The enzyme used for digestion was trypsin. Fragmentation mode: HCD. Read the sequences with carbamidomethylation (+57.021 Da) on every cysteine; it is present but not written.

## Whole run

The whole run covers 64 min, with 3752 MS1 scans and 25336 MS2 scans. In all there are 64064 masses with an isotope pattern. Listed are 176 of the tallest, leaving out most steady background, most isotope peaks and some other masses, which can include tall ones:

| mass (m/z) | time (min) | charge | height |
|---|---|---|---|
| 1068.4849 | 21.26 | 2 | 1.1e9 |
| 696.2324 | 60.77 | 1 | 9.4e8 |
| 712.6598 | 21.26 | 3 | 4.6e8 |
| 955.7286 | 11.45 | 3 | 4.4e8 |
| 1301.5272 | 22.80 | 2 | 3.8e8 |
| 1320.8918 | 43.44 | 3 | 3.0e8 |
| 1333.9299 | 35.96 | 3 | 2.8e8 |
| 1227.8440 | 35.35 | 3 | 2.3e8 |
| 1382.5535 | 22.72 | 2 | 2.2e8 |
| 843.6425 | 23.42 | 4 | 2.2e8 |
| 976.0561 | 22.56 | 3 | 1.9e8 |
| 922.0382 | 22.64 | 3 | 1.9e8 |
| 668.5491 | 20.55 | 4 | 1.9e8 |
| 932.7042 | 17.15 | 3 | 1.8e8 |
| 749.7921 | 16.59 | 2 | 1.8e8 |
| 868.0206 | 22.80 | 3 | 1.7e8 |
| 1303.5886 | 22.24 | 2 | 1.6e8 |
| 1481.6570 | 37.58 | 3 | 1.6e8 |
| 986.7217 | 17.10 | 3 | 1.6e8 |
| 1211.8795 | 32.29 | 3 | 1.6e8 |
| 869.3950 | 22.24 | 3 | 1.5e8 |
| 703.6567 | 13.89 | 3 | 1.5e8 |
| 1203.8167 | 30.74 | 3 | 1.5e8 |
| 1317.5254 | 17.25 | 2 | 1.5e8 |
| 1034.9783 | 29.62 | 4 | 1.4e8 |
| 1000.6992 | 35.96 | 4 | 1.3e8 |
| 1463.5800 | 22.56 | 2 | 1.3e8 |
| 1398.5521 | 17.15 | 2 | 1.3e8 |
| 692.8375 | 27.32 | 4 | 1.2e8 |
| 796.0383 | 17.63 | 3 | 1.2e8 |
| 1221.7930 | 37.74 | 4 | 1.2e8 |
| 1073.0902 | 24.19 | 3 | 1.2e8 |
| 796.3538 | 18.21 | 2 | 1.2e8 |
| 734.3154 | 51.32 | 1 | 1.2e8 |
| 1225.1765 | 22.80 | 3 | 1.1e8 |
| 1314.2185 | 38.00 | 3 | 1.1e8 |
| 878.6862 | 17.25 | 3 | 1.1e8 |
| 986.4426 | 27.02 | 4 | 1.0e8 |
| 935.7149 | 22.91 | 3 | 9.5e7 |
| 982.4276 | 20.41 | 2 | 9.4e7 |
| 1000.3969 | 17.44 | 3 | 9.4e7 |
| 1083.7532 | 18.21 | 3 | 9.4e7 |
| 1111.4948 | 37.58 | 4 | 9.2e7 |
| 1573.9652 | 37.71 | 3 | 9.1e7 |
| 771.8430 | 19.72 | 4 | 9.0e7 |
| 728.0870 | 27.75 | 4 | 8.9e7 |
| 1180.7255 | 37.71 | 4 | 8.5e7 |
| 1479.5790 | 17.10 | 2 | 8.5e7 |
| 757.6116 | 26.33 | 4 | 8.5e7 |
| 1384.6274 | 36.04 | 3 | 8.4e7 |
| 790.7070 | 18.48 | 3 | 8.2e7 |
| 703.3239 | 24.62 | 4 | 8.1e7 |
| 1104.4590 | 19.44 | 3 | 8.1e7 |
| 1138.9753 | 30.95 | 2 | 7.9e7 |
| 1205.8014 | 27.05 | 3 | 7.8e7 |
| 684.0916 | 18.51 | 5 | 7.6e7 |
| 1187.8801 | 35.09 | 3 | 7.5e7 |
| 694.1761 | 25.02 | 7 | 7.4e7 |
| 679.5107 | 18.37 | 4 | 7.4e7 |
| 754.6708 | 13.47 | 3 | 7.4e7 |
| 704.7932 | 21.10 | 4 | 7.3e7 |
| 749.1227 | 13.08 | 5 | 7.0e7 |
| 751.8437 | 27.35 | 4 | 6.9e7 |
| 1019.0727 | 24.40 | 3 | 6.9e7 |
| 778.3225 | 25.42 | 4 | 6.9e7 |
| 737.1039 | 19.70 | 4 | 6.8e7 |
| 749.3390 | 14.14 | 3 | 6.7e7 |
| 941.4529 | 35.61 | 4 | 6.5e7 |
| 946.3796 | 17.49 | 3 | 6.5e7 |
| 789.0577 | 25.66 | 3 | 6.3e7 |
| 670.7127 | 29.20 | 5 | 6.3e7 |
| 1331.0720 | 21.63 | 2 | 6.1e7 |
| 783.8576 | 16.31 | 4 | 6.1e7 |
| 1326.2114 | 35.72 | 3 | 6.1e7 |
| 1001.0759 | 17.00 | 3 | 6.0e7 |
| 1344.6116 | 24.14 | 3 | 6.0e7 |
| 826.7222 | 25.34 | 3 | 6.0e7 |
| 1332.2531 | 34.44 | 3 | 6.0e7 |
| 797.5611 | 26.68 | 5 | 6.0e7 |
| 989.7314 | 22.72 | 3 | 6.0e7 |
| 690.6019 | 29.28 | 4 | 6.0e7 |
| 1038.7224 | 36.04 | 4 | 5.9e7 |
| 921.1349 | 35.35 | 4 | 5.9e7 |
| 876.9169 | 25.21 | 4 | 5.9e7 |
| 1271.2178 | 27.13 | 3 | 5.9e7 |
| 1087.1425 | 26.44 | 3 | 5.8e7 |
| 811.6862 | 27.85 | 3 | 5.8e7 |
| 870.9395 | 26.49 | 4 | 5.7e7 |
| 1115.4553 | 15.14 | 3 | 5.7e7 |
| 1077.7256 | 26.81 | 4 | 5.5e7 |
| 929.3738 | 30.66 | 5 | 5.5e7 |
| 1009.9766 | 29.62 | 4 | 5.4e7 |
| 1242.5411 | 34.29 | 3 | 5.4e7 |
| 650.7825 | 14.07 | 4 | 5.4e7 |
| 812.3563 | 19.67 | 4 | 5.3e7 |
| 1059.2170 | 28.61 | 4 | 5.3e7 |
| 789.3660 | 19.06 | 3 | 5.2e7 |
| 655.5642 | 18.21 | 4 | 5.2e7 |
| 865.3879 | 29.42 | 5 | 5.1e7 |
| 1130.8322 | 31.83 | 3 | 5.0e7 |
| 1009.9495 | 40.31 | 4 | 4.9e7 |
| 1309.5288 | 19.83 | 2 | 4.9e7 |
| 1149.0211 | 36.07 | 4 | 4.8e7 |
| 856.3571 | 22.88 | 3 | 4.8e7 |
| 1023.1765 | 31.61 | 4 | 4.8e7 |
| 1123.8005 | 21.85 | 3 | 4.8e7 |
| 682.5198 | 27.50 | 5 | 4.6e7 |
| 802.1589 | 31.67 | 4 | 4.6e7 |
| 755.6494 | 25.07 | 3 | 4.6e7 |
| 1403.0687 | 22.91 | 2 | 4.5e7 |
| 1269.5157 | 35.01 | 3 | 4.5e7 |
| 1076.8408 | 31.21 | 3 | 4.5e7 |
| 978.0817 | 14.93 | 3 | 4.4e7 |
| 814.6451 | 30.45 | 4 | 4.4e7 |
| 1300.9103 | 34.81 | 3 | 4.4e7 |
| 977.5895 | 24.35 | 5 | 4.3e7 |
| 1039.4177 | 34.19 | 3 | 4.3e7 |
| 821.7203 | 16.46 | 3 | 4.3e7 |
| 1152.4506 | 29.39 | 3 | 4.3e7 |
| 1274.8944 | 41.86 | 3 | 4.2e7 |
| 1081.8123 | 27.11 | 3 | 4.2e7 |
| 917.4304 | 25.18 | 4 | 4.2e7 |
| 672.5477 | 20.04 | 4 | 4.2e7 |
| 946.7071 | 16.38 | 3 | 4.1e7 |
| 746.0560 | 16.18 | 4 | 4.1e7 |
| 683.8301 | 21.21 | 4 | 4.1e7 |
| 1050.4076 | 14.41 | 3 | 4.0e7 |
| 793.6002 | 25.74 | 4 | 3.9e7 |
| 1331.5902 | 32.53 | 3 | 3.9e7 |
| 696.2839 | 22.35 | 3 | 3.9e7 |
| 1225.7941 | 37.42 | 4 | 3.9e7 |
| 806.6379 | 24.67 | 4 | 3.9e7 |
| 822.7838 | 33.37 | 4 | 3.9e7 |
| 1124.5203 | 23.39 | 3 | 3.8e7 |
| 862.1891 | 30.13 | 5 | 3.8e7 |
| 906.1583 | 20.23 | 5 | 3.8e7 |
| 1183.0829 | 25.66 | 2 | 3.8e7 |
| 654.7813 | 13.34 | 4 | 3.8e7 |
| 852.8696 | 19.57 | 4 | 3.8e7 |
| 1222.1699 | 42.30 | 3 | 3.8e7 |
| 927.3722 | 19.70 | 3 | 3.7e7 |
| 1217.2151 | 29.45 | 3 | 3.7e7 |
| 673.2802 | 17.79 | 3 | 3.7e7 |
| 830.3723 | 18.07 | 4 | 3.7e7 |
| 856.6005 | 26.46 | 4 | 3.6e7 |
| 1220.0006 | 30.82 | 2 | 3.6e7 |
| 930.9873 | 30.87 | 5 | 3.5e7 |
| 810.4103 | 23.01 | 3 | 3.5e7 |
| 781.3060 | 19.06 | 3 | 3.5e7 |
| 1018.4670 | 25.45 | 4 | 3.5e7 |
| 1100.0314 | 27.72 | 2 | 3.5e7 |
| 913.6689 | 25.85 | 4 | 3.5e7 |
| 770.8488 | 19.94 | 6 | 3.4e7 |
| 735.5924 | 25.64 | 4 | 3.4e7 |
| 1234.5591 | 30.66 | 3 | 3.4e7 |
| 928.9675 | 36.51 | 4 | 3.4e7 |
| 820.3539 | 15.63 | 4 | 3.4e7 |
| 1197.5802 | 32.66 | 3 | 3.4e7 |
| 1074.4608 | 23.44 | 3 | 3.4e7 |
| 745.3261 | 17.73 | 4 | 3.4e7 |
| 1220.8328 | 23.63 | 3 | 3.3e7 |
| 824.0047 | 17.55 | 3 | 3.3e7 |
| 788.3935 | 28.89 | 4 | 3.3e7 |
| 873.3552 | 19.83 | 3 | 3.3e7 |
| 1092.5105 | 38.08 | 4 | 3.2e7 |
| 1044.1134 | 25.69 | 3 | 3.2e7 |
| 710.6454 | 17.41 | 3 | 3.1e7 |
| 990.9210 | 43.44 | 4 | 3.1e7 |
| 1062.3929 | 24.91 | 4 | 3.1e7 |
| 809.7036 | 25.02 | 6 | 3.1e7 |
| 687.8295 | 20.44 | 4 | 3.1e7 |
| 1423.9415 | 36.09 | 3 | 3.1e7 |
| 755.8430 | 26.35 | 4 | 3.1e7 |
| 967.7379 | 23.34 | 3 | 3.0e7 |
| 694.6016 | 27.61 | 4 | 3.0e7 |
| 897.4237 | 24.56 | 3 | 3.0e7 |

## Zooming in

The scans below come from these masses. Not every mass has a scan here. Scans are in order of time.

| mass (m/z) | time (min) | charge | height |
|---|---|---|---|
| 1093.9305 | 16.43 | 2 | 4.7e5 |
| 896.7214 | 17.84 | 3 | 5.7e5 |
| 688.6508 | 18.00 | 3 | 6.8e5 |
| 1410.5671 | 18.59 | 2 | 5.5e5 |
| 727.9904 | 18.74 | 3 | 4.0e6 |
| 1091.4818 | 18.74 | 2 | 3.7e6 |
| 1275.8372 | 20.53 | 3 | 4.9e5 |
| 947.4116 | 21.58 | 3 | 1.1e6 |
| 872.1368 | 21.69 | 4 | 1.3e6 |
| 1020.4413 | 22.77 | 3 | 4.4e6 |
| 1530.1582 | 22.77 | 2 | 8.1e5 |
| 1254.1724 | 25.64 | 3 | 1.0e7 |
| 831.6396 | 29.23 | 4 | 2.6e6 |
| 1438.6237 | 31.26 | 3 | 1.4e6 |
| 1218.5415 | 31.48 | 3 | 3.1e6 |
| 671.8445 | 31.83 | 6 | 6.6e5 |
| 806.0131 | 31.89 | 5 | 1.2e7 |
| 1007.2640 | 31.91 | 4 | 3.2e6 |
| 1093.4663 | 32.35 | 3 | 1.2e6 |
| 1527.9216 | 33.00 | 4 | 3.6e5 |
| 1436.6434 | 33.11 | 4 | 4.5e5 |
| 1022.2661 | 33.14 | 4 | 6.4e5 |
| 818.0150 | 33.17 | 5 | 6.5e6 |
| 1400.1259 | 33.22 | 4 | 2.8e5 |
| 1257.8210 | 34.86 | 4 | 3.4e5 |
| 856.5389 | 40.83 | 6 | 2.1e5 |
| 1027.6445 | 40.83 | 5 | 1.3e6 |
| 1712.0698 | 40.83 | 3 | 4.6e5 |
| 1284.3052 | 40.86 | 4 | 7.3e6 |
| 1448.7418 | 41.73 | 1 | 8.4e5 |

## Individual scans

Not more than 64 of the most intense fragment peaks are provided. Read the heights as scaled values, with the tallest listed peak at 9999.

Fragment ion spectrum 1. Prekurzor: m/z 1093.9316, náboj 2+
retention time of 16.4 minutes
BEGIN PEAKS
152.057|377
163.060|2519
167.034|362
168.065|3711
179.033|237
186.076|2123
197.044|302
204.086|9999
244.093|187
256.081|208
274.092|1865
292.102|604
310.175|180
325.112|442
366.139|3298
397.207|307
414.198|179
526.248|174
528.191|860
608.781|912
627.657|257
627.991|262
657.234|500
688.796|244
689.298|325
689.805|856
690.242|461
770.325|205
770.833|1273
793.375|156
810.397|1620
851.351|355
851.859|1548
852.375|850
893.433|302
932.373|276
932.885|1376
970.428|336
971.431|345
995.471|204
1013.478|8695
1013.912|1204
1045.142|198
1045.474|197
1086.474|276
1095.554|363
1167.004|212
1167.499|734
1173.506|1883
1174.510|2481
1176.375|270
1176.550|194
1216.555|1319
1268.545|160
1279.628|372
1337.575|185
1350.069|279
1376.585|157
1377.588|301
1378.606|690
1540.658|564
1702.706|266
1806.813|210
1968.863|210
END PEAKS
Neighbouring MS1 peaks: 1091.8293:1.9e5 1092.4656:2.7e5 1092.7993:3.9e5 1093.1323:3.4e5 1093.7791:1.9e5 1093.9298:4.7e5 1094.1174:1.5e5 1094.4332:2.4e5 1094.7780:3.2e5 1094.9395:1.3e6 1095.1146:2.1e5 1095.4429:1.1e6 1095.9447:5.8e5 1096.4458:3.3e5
Labelled peaks: none made
Rank 1: none found

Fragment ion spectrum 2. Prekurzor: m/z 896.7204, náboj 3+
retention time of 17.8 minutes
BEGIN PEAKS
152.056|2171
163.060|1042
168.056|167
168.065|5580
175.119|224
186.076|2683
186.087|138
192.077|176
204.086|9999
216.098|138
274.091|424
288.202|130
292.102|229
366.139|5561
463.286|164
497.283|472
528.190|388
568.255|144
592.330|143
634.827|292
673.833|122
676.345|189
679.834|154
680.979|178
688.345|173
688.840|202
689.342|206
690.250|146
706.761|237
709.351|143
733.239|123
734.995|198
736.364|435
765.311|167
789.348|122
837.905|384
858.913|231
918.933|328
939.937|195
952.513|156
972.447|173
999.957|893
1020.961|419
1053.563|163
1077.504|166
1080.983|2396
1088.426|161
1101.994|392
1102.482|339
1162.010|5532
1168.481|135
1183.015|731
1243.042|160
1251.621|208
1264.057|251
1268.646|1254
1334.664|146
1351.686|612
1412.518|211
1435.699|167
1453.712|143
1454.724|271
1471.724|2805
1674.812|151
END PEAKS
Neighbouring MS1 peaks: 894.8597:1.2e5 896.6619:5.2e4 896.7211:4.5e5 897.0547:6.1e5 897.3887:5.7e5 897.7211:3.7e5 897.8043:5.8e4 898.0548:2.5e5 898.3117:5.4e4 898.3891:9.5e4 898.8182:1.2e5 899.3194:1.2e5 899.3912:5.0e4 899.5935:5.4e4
Labelled peaks: y4 = 463.286; y5 +E = 592.330; y8 +FNV = 952.513; y9 +T = 1053.563; b2 +NT = 216.098; b7-NH3 = 789.348; HexNAc-2H2O = 168.065; HexNAc-H2O = 186.076; HexNAc = 204.086; HexHexNAc = 366.139; Hex2HexNAc = 528.190; Y0 2+ = 634.827; Y1 2+ = 736.364; Y2 2+ = 837.905; Y3 2+ = 918.933; Y4 2+ = 999.957; Y5 2+ = 1080.983; Y0 = 1268.646; Y1 = 1471.724; Y2 = 1674.812
Rank 1: NTTFNVESTKK plus an N-glycan near 1419 Da; its composition is open
Probability: 90%

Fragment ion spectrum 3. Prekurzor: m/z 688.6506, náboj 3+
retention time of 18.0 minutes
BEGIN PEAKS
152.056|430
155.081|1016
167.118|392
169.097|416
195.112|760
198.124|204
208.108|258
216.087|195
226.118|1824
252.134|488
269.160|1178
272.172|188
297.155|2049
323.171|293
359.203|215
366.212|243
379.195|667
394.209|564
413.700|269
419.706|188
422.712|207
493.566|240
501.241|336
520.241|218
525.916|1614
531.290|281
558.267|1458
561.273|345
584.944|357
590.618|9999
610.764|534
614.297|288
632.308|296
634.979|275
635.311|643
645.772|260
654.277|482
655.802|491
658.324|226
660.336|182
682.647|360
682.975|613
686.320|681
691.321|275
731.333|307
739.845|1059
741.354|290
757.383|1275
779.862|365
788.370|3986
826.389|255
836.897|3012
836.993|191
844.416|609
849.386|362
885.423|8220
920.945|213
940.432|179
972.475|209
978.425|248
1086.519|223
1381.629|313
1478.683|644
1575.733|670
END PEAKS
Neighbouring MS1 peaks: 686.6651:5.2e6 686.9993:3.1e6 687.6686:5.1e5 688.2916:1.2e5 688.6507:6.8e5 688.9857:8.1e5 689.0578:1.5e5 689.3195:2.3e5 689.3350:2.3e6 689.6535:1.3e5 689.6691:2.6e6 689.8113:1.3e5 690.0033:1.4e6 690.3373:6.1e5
Labelled peaks: y2 +PR = 272.172; y3 +S = 359.203; y5 +AT = 531.290; y6 +E = 660.336; y7 +P = 757.383; y7 2+ = 379.195; y8 +S = 844.416; y8 2+ = 422.712; y9 +Q = 972.475; y10 +N = 1086.519; b5 = 501.241; b6 +G = 558.267; b7 +Q = 686.320; b8 +Y = 849.386; b9 +E = 978.425; b11 2+ +NQ = 610.764; b12 2+ +S = 654.277; b12-NH3 2+ = 645.772; a7 = 658.324; precursor-H2O 3+ = 682.647; precursor-NH3 3+ = 682.975
Rank 1: RAASDGQYENQSPEATSPR
Probability: 99%

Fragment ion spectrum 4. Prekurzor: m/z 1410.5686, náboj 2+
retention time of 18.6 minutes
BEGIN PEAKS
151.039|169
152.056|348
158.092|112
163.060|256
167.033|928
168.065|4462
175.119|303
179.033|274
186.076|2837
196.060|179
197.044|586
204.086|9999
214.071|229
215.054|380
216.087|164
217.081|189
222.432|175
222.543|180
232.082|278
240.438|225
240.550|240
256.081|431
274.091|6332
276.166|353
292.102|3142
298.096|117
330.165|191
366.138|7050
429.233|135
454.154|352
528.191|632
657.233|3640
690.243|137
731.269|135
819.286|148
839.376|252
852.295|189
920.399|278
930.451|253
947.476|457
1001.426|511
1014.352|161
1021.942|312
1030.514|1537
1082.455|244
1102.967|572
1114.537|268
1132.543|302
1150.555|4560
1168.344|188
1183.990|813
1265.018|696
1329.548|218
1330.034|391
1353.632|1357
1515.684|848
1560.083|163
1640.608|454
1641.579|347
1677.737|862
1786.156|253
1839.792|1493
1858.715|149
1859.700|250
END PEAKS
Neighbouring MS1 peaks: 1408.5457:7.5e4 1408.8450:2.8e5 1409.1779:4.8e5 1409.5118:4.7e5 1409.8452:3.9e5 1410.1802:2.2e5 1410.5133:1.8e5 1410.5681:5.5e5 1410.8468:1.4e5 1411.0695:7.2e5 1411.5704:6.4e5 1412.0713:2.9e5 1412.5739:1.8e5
Labelled peaks: y1 +R = 175.119; y2 +T = 276.166; b2 +SE = 217.081; b3 +L = 330.165; b4 +V = 429.233; y1-NH3 = 158.092; HexNAc-2H2O = 168.065; HexNAc-H2O = 186.076; HexNAc = 204.086; NeuAc-H2O = 274.091; NeuAc = 292.102; HexHexNAc = 366.138; Hex2HexNAc = 528.191; HexHexNAcNeuAc = 657.233; Y4 2+ = 839.376; Y5 2+ = 920.399; Y0 = 947.476; Y1 = 1150.555; Y2 = 1353.632; Y3 = 1515.684; Y4 = 1677.737; Y5 = 1839.792
Rank 1: SELVN[Glycan:HexNAc3Hex6NeuAc1]ETR
Probability: 90%

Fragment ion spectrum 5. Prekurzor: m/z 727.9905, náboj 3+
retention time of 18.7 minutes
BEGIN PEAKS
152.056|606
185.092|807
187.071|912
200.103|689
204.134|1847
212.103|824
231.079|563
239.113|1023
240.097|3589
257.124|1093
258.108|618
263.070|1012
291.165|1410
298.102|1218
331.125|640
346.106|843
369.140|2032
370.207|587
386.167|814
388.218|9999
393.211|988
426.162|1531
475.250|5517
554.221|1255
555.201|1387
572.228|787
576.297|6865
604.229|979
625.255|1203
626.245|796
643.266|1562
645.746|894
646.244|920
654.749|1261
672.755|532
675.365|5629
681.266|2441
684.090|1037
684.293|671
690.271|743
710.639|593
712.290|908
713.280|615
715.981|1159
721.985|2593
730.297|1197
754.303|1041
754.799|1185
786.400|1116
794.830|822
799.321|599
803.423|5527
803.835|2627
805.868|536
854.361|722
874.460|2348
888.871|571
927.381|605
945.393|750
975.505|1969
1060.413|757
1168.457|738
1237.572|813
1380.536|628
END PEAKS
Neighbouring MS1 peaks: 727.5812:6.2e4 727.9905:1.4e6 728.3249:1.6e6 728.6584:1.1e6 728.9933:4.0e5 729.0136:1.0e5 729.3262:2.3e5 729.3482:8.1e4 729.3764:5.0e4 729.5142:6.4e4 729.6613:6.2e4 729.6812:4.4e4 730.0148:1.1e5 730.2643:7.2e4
Labelled peaks: y2 +GK = 204.134; y3 +S = 291.165; y4 +P = 388.218; y5 +S = 475.250; y6 +T = 576.297; y7 +V = 675.365; y8 +Q = 803.423; y9 +A = 874.460; y10 +T = 975.505; y12 +DM[Oxidation] = 1237.572; y16 2+ = 805.868; b2 +QQ = 257.124; b3 +E = 386.167; b5 +GE = 572.228; b6 +A = 643.266; b7 +S = 730.297; b9 +SQ = 945.393; b10 +D = 1060.413; y4-H2O = 370.207; y8-NH3 = 786.400; y8-H2O 2+ = 393.211; b2-H2O = 239.113; b2-NH3 = 240.097; b3-NH3 = 369.140; b4-NH3 = 426.162; b5-H2O = 554.221; b5-NH3 = 555.201; b6-H2O = 625.255; b6-NH3 = 626.245; b7-H2O = 712.290; b8-H2O = 799.321; b9-H2O = 927.381; precursor-H2O 3+ = 721.985; internal SP = 185.092; internal EG = 187.071; internal AQ = 200.103; internal QE = 258.108; internal DM[Oxidation] = 263.070; internal SQD = 331.125
Rank 1: QQEGEASSQDM[Oxidation]TAQVTSPSGK
Probability: 99%

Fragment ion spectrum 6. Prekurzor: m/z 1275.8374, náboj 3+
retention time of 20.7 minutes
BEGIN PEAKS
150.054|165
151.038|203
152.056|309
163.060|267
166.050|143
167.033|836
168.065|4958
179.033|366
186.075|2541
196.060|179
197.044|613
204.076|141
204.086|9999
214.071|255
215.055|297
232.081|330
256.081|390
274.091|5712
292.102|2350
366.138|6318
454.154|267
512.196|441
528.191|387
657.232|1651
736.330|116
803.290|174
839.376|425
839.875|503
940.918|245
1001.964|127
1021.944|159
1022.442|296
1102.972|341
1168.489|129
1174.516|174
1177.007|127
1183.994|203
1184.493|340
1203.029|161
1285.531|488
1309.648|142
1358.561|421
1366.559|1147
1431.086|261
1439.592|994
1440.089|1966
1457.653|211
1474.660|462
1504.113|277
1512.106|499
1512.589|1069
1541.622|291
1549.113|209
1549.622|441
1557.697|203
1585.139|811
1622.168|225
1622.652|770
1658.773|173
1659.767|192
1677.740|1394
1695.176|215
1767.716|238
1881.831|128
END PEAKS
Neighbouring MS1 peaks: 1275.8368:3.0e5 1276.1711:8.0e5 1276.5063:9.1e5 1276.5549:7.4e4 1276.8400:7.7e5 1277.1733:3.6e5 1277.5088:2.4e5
Labelled peaks: none made
Rank 1: unknown

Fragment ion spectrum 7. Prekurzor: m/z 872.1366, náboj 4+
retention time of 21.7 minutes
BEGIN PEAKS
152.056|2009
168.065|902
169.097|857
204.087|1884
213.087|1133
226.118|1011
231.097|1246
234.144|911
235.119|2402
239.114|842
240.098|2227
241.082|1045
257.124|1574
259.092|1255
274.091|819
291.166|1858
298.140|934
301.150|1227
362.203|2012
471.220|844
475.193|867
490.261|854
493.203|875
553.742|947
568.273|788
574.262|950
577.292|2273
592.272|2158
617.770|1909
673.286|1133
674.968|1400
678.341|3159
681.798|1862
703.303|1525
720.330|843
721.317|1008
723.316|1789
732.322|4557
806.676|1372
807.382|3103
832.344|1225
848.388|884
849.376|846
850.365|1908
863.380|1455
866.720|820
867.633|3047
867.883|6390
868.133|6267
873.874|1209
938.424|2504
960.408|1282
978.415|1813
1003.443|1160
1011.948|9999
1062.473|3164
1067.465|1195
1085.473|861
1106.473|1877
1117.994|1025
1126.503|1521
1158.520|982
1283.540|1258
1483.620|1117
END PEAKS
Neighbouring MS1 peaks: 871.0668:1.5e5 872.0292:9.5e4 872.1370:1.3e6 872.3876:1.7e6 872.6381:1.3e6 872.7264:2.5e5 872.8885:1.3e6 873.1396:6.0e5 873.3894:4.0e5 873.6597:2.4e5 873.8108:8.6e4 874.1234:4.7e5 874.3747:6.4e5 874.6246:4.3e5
Labelled peaks: y2 +SK = 234.144; y3 +G = 291.166; y4 +A = 362.203; y5 +Q = 490.261; y6 +S = 577.292; y7 +T = 678.341; y8 +E = 807.382; y9 +M = 938.424; y10 +E = 1067.465; y12 +SE = 1283.540; y14 +AE = 1483.620; y16 2+ +NK = 863.380; y19 2+ +PAE = 1011.948; y19 3+ = 674.968; y20 2+ +T = 1062.473; y21 2+ +Q = 1126.503; b2 +EE = 259.092; b4 +PH = 493.203; b5 +V = 592.272; b6 +E = 721.317; b8 +EQ = 978.415; b9 +Q = 1106.473; b9 2+ = 553.742; b10 2+ +Q = 617.770; b11 2+ +Q = 681.798; b12 2+ +T = 732.322; y19-NH3 2+ = 1003.443; y21-NH3 2+ = 1117.994; b2-H2O = 241.082; b4-H2O = 475.193; b5-H2O = 574.262; b6-H2O = 703.303; b7-H2O = 832.344; b8-H2O = 960.408; b11-NH3 2+ = 673.286; b12-H2O 2+ = 723.316; a2 = 231.097; precursor-H2O 4+ = 867.633; precursor-NH3 4+ = 867.883; internal PA = 169.097; internal PH = 235.119; internal QQ = 257.124; internal PAE = 298.140; internal PHVEEQ = 720.330; precursor-NH3 4+ iso1 = 868.133
Rank 1: EEPHVEEQQQQTPAENKAESEEMETSQAGSK
Probability: 99%

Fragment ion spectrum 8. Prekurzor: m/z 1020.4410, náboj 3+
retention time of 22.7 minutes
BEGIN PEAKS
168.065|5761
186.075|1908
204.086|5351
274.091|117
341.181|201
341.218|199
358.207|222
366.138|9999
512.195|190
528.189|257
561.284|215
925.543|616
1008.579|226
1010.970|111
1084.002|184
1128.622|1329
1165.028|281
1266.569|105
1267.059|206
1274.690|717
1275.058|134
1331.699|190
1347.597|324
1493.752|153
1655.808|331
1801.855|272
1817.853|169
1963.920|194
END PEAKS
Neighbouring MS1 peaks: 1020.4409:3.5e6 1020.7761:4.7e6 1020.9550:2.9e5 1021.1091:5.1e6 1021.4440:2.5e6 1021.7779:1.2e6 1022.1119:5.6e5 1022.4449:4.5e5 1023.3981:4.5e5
Labelled peaks: y3 +PNK = 358.207; b3 +LLN = 341.218; y3-NH3 = 341.181; HexNAc-2H2O = 168.065; HexNAc-H2O = 186.075; HexNAc = 204.086; HexHexNAc = 366.138; HexHexNAcFuc = 512.195; Hex2HexNAc = 528.189; Y0 = 925.543; Y1 = 1128.622; Y1+Fuc = 1274.690; Y2 = 1331.699; Y3 = 1493.752; Y4 = 1655.808; Y5 = 1817.853
Rank 1: LLNINPN[Glycan:HexNAc5Hex6Fuc1]K
Probability: 90%

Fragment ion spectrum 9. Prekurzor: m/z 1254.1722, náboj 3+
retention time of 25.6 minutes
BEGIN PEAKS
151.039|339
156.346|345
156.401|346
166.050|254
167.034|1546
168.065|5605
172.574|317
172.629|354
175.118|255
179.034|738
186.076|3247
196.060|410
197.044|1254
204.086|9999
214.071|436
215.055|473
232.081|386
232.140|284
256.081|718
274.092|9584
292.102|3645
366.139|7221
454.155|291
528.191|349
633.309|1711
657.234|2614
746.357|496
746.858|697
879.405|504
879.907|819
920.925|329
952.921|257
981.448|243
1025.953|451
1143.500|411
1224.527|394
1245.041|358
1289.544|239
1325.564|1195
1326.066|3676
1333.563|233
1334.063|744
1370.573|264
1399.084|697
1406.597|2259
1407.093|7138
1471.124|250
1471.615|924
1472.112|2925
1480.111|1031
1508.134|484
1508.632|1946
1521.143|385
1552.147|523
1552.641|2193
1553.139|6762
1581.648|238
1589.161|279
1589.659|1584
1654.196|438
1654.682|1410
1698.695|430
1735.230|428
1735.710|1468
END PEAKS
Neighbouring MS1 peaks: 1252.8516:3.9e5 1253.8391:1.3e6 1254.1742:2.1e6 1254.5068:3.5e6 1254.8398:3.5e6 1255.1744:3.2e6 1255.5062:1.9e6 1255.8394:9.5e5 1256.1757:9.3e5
Labelled peaks: none made
Rank 1: not identified

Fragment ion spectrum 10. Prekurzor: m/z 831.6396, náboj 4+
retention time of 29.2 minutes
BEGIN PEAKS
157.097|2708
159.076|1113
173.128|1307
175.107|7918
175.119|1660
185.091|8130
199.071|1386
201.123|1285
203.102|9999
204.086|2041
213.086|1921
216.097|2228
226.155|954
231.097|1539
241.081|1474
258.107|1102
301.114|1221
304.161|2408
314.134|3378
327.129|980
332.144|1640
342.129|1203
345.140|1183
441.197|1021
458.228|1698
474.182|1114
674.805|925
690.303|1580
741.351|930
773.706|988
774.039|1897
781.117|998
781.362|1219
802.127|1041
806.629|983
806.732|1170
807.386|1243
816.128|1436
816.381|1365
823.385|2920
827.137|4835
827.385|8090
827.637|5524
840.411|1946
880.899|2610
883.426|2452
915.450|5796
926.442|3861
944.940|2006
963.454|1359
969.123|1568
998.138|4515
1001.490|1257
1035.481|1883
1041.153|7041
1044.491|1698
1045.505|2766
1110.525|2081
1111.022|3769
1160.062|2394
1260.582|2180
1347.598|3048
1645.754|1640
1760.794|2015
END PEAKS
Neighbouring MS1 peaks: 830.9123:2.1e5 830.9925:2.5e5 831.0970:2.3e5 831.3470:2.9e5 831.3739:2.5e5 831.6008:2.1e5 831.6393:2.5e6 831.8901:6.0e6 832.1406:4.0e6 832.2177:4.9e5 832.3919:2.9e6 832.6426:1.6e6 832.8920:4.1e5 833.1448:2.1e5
Labelled peaks: y1 +R = 175.119; y2 +E = 304.161; y5 +QEE = 690.303; y7 +PK = 915.450; y7 2+ = 458.228; y8 +E = 1044.491; y11 +SSE = 1347.598; y14 +GQI = 1645.754; y14 2+ = 823.385; y15 +N[Deamidated] = 1760.794; y15 2+ = 880.899; y16 2+ +K = 944.940; y17 2+ +L = 1001.490; y19 2+ +MS = 1110.525; y20 2+ +V = 1160.062; y20 3+ = 773.706; y21 3+ +V = 806.732; y22 3+ +T = 840.411; y23 3+ +E = 883.426; y24 3+ +E = 926.442; y25 3+ +Q = 969.123; y26 3+ +S = 998.138; y27 3+ +E = 1041.153; y27 4+ = 781.117; b2 +TT = 203.102; b3 +E = 332.144; b2-H2O = 185.091; b3-H2O = 314.134; a2 = 175.107; precursor-H2O 4+ = 827.137; precursor-NH3 4+ = 827.385; internal TV-CO = 173.128; internal TV = 201.123; internal TE-H2O = 213.086; internal SQ = 216.097; internal PK = 226.155; internal TE = 231.097; internal QE = 258.107; internal N[Deamidated]GQ = 301.114; internal ESQ-H2O = 327.129; internal ESQ = 345.140; internal ESQE = 474.182; y20 3+ iso1 = 774.039; y27 4+ iso1 = 781.362; precursor-NH3 4+ iso1 = 827.637; y19 2+ iso1 = 1111.022
Rank 1: TTESQEETVVMSLKN[Deamidated]GQISSEEPKQEEER
Probability: 99%

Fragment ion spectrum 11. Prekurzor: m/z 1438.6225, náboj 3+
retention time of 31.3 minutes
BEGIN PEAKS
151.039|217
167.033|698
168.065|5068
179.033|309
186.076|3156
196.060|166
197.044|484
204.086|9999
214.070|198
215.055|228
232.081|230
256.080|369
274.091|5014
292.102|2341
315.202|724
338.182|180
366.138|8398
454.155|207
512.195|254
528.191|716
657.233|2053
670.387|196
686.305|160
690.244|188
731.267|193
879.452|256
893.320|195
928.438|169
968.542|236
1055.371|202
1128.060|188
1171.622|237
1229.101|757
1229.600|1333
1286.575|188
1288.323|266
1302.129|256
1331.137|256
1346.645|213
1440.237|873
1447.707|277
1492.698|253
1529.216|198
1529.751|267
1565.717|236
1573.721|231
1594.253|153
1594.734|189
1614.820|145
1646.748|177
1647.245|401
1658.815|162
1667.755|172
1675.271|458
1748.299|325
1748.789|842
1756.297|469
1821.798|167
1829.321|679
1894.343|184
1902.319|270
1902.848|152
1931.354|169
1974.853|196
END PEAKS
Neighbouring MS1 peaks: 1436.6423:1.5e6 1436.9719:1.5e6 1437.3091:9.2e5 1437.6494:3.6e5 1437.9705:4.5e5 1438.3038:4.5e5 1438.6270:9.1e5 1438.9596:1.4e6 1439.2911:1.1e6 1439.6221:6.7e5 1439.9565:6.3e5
Labelled peaks: none made
Rank 1: none found

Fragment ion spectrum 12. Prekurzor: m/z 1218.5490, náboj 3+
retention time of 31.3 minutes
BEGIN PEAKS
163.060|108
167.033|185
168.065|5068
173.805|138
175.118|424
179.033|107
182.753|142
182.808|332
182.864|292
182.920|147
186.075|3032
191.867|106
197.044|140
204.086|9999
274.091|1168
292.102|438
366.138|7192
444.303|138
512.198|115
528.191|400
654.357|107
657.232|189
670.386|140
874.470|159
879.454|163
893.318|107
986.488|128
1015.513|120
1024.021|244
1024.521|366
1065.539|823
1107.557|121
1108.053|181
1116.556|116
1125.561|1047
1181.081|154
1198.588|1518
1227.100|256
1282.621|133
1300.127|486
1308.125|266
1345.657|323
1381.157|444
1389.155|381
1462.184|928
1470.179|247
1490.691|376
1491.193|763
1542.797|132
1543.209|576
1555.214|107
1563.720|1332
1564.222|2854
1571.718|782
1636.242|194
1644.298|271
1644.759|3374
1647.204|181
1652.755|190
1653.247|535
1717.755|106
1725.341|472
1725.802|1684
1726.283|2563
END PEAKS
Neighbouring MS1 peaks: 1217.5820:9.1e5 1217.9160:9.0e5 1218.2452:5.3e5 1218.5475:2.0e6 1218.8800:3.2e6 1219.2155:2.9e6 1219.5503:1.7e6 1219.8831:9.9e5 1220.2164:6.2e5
Labelled peaks: y1 +R = 175.118; y3 +LR = 444.303; y7 = 874.470; b14 = 1345.657; y8-NH3 = 986.488; HexNAc-2H2O = 168.065; HexNAc-H2O = 186.075; HexNAc = 204.086; HexHexNAc = 366.138; HexHexNAcFuc = 512.198; Hex2HexNAc = 528.191; Y0 2+ = 1024.021; Y1 2+ = 1125.561; Y1+Fuc 2+ = 1198.588; Y2 2+ = 1227.100; Y2+Fuc 2+ = 1300.127; Y3 2+ = 1308.125; Y4 2+ = 1389.155; Y5 2+ = 1470.179; Y0 2+ iso1 = 1024.521
Rank 1: NTSAASTAQLVEATEELRR with an N-glycan of about 1607 Da, composition not settled
Probability: 90%

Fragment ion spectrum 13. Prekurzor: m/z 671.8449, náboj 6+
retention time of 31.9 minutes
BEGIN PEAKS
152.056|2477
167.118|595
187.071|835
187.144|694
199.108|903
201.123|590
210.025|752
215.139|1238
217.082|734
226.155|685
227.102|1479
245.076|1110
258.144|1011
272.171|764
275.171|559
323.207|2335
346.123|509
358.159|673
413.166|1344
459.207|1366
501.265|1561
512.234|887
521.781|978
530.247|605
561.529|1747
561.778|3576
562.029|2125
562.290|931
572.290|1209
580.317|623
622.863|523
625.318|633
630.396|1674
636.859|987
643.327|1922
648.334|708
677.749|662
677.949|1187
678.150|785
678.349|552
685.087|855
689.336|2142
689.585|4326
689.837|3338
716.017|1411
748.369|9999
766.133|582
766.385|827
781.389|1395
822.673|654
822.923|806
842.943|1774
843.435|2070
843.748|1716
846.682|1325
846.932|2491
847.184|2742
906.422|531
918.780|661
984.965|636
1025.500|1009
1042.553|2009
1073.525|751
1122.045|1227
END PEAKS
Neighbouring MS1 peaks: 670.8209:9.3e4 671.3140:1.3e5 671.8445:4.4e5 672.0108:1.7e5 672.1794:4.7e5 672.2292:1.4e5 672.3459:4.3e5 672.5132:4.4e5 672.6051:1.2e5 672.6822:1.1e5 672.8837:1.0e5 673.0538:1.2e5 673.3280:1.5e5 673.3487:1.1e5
Labelled peaks: y2 +QK = 275.171; y4 +PE = 501.265; y5 +F = 648.334; y7 +EE = 906.422; y18 2+ = 1073.525; y18 3+ = 716.017; y19 2+ +P = 1122.045; y19 3+ = 748.369; y20 3+ +V = 781.389; y24 3+ = 918.780; b2 +LT = 215.139; b4 +DE = 459.207; b5 +L = 572.290; b6 +A = 643.327; b11 2+ = 580.317; b12 2+ +L = 636.859; b16 2+ = 842.943; y2-NH3 = 258.144; b6-H2O = 625.318; a2 = 187.144; internal PPK = 323.207; internal TDE = 346.123; internal DEL = 358.159; internal PEGE = 413.166; internal PEGEV = 512.234; internal PPKPPL = 630.396
Rank 1: LTDELAPPKPPLPEGEVPPPRPPPPEEKDEEFPEQK
Probability: 90%

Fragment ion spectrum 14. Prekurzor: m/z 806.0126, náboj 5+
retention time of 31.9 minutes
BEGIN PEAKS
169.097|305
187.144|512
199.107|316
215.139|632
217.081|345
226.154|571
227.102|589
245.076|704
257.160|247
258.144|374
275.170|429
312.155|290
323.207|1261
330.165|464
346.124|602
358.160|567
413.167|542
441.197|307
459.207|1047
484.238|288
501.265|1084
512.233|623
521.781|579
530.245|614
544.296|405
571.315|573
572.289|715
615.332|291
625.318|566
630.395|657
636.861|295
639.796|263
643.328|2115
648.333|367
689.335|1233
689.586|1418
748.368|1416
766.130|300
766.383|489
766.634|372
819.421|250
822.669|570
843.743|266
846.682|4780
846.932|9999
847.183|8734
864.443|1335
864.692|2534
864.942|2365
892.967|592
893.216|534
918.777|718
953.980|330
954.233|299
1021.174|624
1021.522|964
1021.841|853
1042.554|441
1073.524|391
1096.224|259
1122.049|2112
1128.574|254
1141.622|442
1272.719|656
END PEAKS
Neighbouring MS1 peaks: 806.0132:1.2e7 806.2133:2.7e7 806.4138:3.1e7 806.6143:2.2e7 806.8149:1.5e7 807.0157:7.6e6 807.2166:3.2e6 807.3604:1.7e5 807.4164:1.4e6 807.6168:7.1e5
Same neutral mass as scan 13, in a different charge state and at about the same time. Recurring here: scan 13's b12 2+, y2, y4, y5, y18 2+, y19 2+, y19 3+ and y24 3+.
Labelled peaks: y2 +QK = 275.170; y4 +PE = 501.265; y5 +F = 648.333; y10 2+ = 639.796; y18 2+ = 1073.524; y19 2+ +P = 1122.049; y19 3+ = 748.368; y24 3+ = 918.777; y27 3+ +PPL = 1021.174; y29 3+ +PK = 1096.224; y30 3+ +P = 1128.574; b2 +LT = 215.139; b3 +D = 330.165; b4 +E = 459.207; b5 +L = 572.289; b6 +A = 643.328; b12 = 1272.719; b12 2+ = 636.861; y2-H2O = 257.160; y2-NH3 = 258.144; y4-NH3 = 484.238; b3-H2O = 312.155; b4-H2O = 441.197; b6-H2O = 625.318; b8-H2O = 819.421; b11-H2O = 1141.622; b11-H2O 2+ = 571.315; a2 = 187.144; a5 = 544.296; a6 = 615.332; internal PPK = 323.207; internal TDE = 346.124; internal DEL = 358.160; internal PEGE = 413.167; internal PEGEV = 512.233; internal PPKPPL = 630.395
Rank 1: LTDELAPPKPPLPEGEVPPPRPPPPEEKDEEFPEQK
Probability: 90%

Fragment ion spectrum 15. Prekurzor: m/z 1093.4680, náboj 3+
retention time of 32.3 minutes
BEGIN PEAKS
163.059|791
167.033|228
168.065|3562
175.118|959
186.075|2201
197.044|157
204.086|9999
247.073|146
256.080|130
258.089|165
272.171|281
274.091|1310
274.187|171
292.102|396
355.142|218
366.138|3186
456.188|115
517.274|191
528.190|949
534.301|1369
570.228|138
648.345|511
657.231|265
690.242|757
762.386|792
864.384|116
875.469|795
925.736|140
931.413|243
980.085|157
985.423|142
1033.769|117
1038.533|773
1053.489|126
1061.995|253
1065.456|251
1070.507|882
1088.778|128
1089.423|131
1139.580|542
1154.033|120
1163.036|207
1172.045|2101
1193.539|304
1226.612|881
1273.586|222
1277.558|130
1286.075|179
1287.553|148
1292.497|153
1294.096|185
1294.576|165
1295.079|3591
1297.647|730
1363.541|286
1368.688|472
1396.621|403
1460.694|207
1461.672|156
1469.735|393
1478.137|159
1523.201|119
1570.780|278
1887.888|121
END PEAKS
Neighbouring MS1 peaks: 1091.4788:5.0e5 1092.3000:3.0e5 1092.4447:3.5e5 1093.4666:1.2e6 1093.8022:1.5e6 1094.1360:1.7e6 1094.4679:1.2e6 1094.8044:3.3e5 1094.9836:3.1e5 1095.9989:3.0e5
Labelled peaks: y1 +R = 175.118; y2 +V = 274.187; y4 +PY = 534.301; y5 +N = 648.345; y6 +N = 762.386; y7 +L = 875.469; y8 +Y = 1038.533; y9 +T = 1139.580; y10 +S = 1226.612; y11 +A = 1297.647; y12 +A = 1368.688; y13 +T = 1469.735; y14 +T = 1570.780; y19 2+ = 1070.507; b2 +MD = 247.073; b10 = 1089.423; y4-NH3 = 517.274; y19-NH3 2+ = 1061.995; HexNAc-2H2O = 168.065; HexNAc-H2O = 186.075; HexNAc = 204.086; HexHexNAc = 366.138; Hex2HexNAc = 528.190; Y2 3+ = 931.413; Y3 3+ = 985.423; Y0 2+ = 1193.539; Y1 2+ = 1295.079; Y2 2+ = 1396.621; internal PC = 258.089; internal PPC = 355.142; internal PPCT = 456.188; internal PPCTN = 570.228
Rank 1: MDPPCTNTTAASTYLNNPYVR with an N-glycan of about 892 Da, composition not settled
Probability: 90%

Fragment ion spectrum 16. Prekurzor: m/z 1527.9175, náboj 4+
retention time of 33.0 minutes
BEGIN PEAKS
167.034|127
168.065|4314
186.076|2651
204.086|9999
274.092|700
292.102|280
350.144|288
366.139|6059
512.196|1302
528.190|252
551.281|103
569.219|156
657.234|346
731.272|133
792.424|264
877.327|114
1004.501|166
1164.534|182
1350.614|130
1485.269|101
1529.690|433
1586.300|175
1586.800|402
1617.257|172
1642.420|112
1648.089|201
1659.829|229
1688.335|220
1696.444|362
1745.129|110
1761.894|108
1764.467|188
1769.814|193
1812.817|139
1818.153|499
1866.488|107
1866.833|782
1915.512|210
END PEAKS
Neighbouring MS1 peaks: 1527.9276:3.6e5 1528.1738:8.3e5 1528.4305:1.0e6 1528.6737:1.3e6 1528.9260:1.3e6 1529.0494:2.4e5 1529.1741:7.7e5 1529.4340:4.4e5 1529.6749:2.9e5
Labelled peaks: none made
Rank 1: unidentified

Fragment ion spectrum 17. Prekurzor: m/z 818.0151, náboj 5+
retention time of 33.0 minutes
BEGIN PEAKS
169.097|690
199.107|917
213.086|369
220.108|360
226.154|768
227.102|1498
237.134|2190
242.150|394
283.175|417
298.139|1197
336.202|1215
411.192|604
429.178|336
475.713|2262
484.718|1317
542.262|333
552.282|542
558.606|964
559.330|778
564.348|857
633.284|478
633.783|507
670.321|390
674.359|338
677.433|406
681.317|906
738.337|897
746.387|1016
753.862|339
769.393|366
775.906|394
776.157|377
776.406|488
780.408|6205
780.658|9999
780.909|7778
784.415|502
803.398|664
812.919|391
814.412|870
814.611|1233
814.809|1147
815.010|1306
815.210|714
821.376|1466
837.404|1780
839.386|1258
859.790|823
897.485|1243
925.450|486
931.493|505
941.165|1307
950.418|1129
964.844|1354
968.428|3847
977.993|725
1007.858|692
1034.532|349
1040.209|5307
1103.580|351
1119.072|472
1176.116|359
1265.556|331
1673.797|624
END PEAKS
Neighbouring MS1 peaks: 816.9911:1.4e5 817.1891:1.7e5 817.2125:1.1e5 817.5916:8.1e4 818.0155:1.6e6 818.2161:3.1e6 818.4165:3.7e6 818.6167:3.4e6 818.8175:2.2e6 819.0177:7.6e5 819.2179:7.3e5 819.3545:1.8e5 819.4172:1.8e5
Labelled peaks: y5 = 559.330; y6 +D = 674.359; y7 +E = 803.398; y8 +K = 931.493; y10 +TA = 1103.580; y16 = 1673.797; y16 2+ = 837.404; y16 3+ = 558.606; y19 2+ +PAL = 977.993; y22 2+ +GPK = 1119.072; y22 3+ = 746.387; y25 3+ +QVL = 859.790; y26 3+ +L = 897.485; y27 3+ +M = 941.165; y28 3+ +A = 964.844; y29 3+ +E = 1007.858; y30 3+ +P = 1040.209; b2 +VH = 237.134; b3 +V = 336.202; b6 +SEE = 681.317; b7 +G = 738.337; b8 +T = 839.386; b9 +E = 968.428; b9 2+ = 484.718; b12 +PEA = 1265.556; b12 2+ = 633.284; b17 2+ = 925.450; b8-H2O = 821.376; b8-H2O 2+ = 411.192; b9-H2O = 950.418; b9-H2O 2+ = 475.713; precursor-H2O 5+ = 814.412; precursor-NH3 5+ = 814.611; internal PA = 169.097; internal EP-CO = 199.107; internal PK = 226.154; internal EP = 227.102; internal LQ = 242.150; internal GPK = 283.175; internal PEA = 298.139; internal PEAM = 429.178; internal PEAML = 542.262; internal PEAMLQ = 670.321; b12 2+ iso1 = 633.783; precursor-NH3 5+ iso1 = 814.809; precursor-NH3 5+ iso2 = 815.010; precursor-NH3 5+ iso3 = 815.210
Rank 1: VHVSEEGTEPEAMLQVLGPKPALPAGTEDTAKEDAANRK
Probability: 99%

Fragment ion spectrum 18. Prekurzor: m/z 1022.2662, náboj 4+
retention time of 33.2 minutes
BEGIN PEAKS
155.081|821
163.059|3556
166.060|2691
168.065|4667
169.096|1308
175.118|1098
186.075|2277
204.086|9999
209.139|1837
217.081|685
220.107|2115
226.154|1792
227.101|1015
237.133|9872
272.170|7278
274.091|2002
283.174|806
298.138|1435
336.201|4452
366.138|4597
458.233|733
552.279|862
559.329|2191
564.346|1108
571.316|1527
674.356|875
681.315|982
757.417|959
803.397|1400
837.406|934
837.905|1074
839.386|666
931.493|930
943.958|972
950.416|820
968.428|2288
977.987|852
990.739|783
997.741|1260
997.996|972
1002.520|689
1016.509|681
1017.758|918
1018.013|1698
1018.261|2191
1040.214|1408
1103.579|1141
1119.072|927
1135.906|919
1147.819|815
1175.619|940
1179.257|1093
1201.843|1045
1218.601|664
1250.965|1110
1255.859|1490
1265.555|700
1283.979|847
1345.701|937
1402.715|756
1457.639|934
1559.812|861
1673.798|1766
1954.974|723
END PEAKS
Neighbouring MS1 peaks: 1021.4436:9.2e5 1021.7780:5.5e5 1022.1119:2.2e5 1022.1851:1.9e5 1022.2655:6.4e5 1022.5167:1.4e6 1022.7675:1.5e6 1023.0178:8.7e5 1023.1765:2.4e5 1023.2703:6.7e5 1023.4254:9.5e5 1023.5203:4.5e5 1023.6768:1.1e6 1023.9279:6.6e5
The same neutral mass as scan 17, at another charge and at about the same time. Recurring here: that scan's y7, y8, y10, y16, y16 2+, y19 2+, y22 2+ and y30 3+.
Labelled peaks: y5 = 559.329; y6 +D = 674.356; y7 +E = 803.397; y8 +K = 931.493; y9 +A = 1002.520; y10 +T = 1103.579; y11 +D = 1218.601; y16 = 1673.798; y16 2+ = 837.406; y19 +PAL = 1954.974; y19 2+ = 977.987; y22 2+ +GPK = 1119.072; y23 2+ +L = 1175.619; y26 2+ +LQV = 1345.701; y30 2+ = 1559.812; y30 3+ = 1040.214; y33 3+ +GTE = 1135.906; y36 3+ +SEE = 1250.965; y37 3+ +V = 1283.979; b2 +VH = 237.133; b3 +V = 336.201; b5 +SE = 552.279; b6 +E = 681.315; b8 +GT = 839.386; b9 +E = 968.428; b12 +PEA = 1265.555; y27-NH3 2+ = 1402.715; b9-H2O = 950.416; a2 = 209.139; precursor-H2O 4+ = 1017.758; precursor-NH3 4+ = 1018.013; internal GP = 155.081; internal PA = 169.096; internal SE = 217.081; internal PK = 226.154; internal EP = 227.101; internal GPK = 283.174; internal PEA = 298.138; y16 2+ iso1 = 837.905; precursor-NH3 4+ iso1 = 1018.261
Rank 1: VHVSEEGTEPEAMLQVLGPKPALPAGTEDTAKEDAANRK
Probability: 99%

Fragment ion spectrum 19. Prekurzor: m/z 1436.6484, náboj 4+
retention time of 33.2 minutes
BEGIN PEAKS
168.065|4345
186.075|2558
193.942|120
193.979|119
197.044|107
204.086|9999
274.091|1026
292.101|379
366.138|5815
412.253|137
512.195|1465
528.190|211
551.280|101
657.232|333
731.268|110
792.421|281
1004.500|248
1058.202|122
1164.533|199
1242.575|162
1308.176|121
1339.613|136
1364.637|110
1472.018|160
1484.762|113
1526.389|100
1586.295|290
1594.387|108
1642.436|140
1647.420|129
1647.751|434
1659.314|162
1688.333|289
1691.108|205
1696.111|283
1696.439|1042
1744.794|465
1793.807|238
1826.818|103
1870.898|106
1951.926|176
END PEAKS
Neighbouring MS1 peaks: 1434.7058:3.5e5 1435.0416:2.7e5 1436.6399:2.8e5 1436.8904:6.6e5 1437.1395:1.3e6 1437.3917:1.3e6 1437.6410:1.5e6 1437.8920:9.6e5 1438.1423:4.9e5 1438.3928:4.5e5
Labelled peaks: y4 = 551.280; y7 +GAL = 792.421; y9 +PD = 1004.500; y10 +C = 1164.533; y12 +TV = 1364.637; HexNAc-2H2O = 168.065; HexNAc-H2O = 186.075; HexNAc = 204.086; NeuAc-H2O = 274.091; NeuAc = 292.101; HexHexNAc = 366.138; HexHexNAcFuc = 512.195; Hex2HexNAc = 528.190; HexHexNAcNeuAc = 657.232; Y0 2+ = 1484.762; Y1 2+ = 1586.295; Y1+Fuc 2+ = 1659.314
Rank 1: FLKPYTLEEQKNLTVCPDGALFEQK plus an N-glycan near 2774 Da; its composition is open, taking the precursor as the M+1 isotope peak
Probability: 90%

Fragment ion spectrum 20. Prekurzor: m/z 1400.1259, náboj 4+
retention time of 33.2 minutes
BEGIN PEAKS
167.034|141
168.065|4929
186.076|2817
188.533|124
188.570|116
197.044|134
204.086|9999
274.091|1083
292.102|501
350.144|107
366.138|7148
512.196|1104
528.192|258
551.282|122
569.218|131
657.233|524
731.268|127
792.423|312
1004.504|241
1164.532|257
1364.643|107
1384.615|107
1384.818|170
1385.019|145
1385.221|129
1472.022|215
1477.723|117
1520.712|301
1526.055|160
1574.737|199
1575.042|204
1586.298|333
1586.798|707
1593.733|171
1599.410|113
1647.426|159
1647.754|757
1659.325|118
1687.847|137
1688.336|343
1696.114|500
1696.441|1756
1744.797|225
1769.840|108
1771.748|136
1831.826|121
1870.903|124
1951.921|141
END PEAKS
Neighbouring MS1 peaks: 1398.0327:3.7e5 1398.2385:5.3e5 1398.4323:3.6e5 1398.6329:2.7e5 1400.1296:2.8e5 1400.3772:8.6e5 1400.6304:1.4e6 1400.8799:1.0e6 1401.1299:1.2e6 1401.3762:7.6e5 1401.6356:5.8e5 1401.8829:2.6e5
Labelled peaks: y4 = 551.282; y7 +GAL = 792.423; y9 +PD = 1004.504; y10 +C = 1164.532; y12 +TV = 1364.643; y13 +L = 1477.723; y14-NH3 = 1574.737; HexNAc-2H2O = 168.065; HexNAc-H2O = 186.076; HexNAc = 204.086; NeuAc-H2O = 274.091; NeuAc = 292.102; HexHexNAc = 366.138; HexHexNAcFuc = 512.196; Hex2HexNAc = 528.192; HexHexNAcNeuAc = 657.233; Y1 2+ = 1586.298; Y1+Fuc 2+ = 1659.325; Y2 2+ = 1687.847; Y1 2+ iso1 = 1586.798; Y2 2+ iso1 = 1688.336
Rank 1: FLKPYTLEEQKN[Glycan:HexNAc6Hex6Fuc1NeuAc1]LTVCPDGALFEQK with an M+1 precursor
Probability: 90%

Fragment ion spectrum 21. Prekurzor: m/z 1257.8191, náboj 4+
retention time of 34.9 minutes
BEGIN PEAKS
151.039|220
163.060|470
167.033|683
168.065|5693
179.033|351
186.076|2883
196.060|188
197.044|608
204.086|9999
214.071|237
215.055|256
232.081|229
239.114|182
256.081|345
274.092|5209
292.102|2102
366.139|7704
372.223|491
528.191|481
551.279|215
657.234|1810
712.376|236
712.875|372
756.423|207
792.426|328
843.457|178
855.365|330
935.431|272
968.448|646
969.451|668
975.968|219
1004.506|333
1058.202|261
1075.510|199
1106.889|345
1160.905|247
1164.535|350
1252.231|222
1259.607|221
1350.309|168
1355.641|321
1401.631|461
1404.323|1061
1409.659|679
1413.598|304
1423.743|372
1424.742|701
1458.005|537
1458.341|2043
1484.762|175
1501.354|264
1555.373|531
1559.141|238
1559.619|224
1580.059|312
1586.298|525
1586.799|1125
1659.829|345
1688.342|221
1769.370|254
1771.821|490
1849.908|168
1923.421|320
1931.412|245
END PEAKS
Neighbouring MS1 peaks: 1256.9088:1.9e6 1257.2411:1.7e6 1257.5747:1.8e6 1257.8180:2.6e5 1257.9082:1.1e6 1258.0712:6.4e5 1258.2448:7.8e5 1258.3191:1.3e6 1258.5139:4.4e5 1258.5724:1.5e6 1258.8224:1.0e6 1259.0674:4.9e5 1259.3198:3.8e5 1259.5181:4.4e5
Labelled peaks: none made
Rank 1: not identified

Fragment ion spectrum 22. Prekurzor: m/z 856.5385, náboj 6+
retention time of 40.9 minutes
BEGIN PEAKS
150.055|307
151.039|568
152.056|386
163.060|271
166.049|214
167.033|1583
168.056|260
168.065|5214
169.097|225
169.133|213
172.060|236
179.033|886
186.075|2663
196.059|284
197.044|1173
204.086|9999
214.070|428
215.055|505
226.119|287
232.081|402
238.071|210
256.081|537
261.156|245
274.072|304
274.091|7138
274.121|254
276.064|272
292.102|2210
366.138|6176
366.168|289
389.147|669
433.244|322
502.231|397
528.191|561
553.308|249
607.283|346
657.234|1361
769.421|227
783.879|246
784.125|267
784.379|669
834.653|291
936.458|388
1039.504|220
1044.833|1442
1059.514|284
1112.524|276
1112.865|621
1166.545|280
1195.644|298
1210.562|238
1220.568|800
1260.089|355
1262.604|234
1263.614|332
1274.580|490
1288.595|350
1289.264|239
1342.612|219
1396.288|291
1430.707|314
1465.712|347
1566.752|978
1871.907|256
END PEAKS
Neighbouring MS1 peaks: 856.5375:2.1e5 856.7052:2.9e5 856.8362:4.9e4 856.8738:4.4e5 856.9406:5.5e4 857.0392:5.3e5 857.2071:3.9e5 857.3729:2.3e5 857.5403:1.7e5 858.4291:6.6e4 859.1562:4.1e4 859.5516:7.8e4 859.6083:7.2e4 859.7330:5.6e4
Labelled peaks: y2 +NK = 261.156; y5 +TNM = 607.283; y9 = 1059.514; b2 +IC = 274.121; b3 +D = 389.147; b4 +L = 502.231; b18-H2O 2+ = 1039.504; HexNAc-2H2O = 168.065; HexNAc-H2O = 186.075; HexNAc = 204.086; NeuAc-H2O = 274.091; NeuAc = 292.102; HexHexNAc = 366.138; Hex2HexNAc = 528.191; HexHexNAcNeuAc = 657.234; Y1 4+ = 783.879; Y2 4+ = 834.653; Y1 3+ = 1044.833; Y2 3+ = 1112.524; Y3 3+ = 1166.545; Y4 3+ = 1220.568; Y5 3+ = 1274.580; Y1 2+ = 1566.752; internal AP = 169.097; internal PQ = 226.119; internal CD = 276.064; Y1 4+ iso1 = 784.125; Y1 4+ iso2 = 784.379; Y2 3+ iso1 = 1112.865
Rank 1: ICDLLVANNHFAHFFAPQN[Glycan:HexNAc4Hex5NeuAc2]LTNMNK
Probability: 90%

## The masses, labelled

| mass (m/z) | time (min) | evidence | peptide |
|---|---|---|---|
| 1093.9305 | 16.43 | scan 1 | unknown |
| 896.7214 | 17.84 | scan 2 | NTTFNVESTKK, glycosylated (about 1419 Da of glycan, composition uncertain) |
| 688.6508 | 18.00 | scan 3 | RAASDGQYENQSPEATSPR |
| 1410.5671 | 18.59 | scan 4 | SELVN[Glycan:HexNAc3Hex6NeuAc1]ETR |
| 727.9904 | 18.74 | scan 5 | QQEGEASSQDM[Oxidation]TAQVTSPSGK |
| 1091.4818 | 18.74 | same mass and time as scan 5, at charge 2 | QQEGEASSQDM[Oxidation]TAQVTSPSGK |
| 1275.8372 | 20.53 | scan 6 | unknown |
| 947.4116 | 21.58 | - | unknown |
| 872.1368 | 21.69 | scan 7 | EEPHVEEQQQQTPAENKAESEEMETSQAGSK |
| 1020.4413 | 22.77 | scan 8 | LLNINPN[Glycan:HexNAc5Hex6Fuc1]K |
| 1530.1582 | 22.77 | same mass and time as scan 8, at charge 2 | LLNINPN[Glycan:HexNAc5Hex6Fuc1]K |
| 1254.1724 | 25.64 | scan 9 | unknown |
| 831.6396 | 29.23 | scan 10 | TTESQEETVVMSLKN[Deamidated]GQISSEEPKQEEER |
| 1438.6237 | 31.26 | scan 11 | unknown |
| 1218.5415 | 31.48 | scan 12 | NTSAASTAQLVEATEELRR carrying about 1607 Da of N-glycan of unsettled composition |
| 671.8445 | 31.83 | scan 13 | LTDELAPPKPPLPEGEVPPPRPPPPEEKDEEFPEQK |
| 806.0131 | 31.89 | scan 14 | LTDELAPPKPPLPEGEVPPPRPPPPEEKDEEFPEQK |
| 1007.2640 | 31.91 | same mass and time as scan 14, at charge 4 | LTDELAPPKPPLPEGEVPPPRPPPPEEKDEEFPEQK |
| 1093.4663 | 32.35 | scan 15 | MDPPCTNTTAASTYLNNPYVR with an N-glycan of about 892 Da, composition not settled |
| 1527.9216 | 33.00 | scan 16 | unknown |
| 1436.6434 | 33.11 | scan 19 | FLKPYTLEEQKNLTVCPDGALFEQK with an N-glycan of about 2774 Da, composition not settled, taking the precursor as the M+1 isotope peak |
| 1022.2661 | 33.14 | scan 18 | VHVSEEGTEPEAMLQVLGPKPALPAGTEDTAKEDAANRK |
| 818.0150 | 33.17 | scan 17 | VHVSEEGTEPEAMLQVLGPKPALPAGTEDTAKEDAANRK |
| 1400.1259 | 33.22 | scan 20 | FLKPYTLEEQKN[Glycan:HexNAc6Hex6Fuc1NeuAc1]LTVCPDGALFEQK with an M+1 precursor |
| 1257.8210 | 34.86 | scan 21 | unknown |
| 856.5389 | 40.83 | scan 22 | ICDLLVANNHFAHFFAPQN[Glycan:HexNAc4Hex5NeuAc2]LTNMNK |
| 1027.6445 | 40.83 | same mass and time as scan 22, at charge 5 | ICDLLVANNHFAHFFAPQN[Glycan:HexNAc4Hex5NeuAc2]LTNMNK |
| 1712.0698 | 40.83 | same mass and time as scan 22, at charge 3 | ICDLLVANNHFAHFFAPQN[Glycan:HexNAc4Hex5NeuAc2]LTNMNK |
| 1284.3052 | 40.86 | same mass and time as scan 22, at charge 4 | ICDLLVANNHFAHFFAPQN[Glycan:HexNAc4Hex5NeuAc2]LTNMNK |
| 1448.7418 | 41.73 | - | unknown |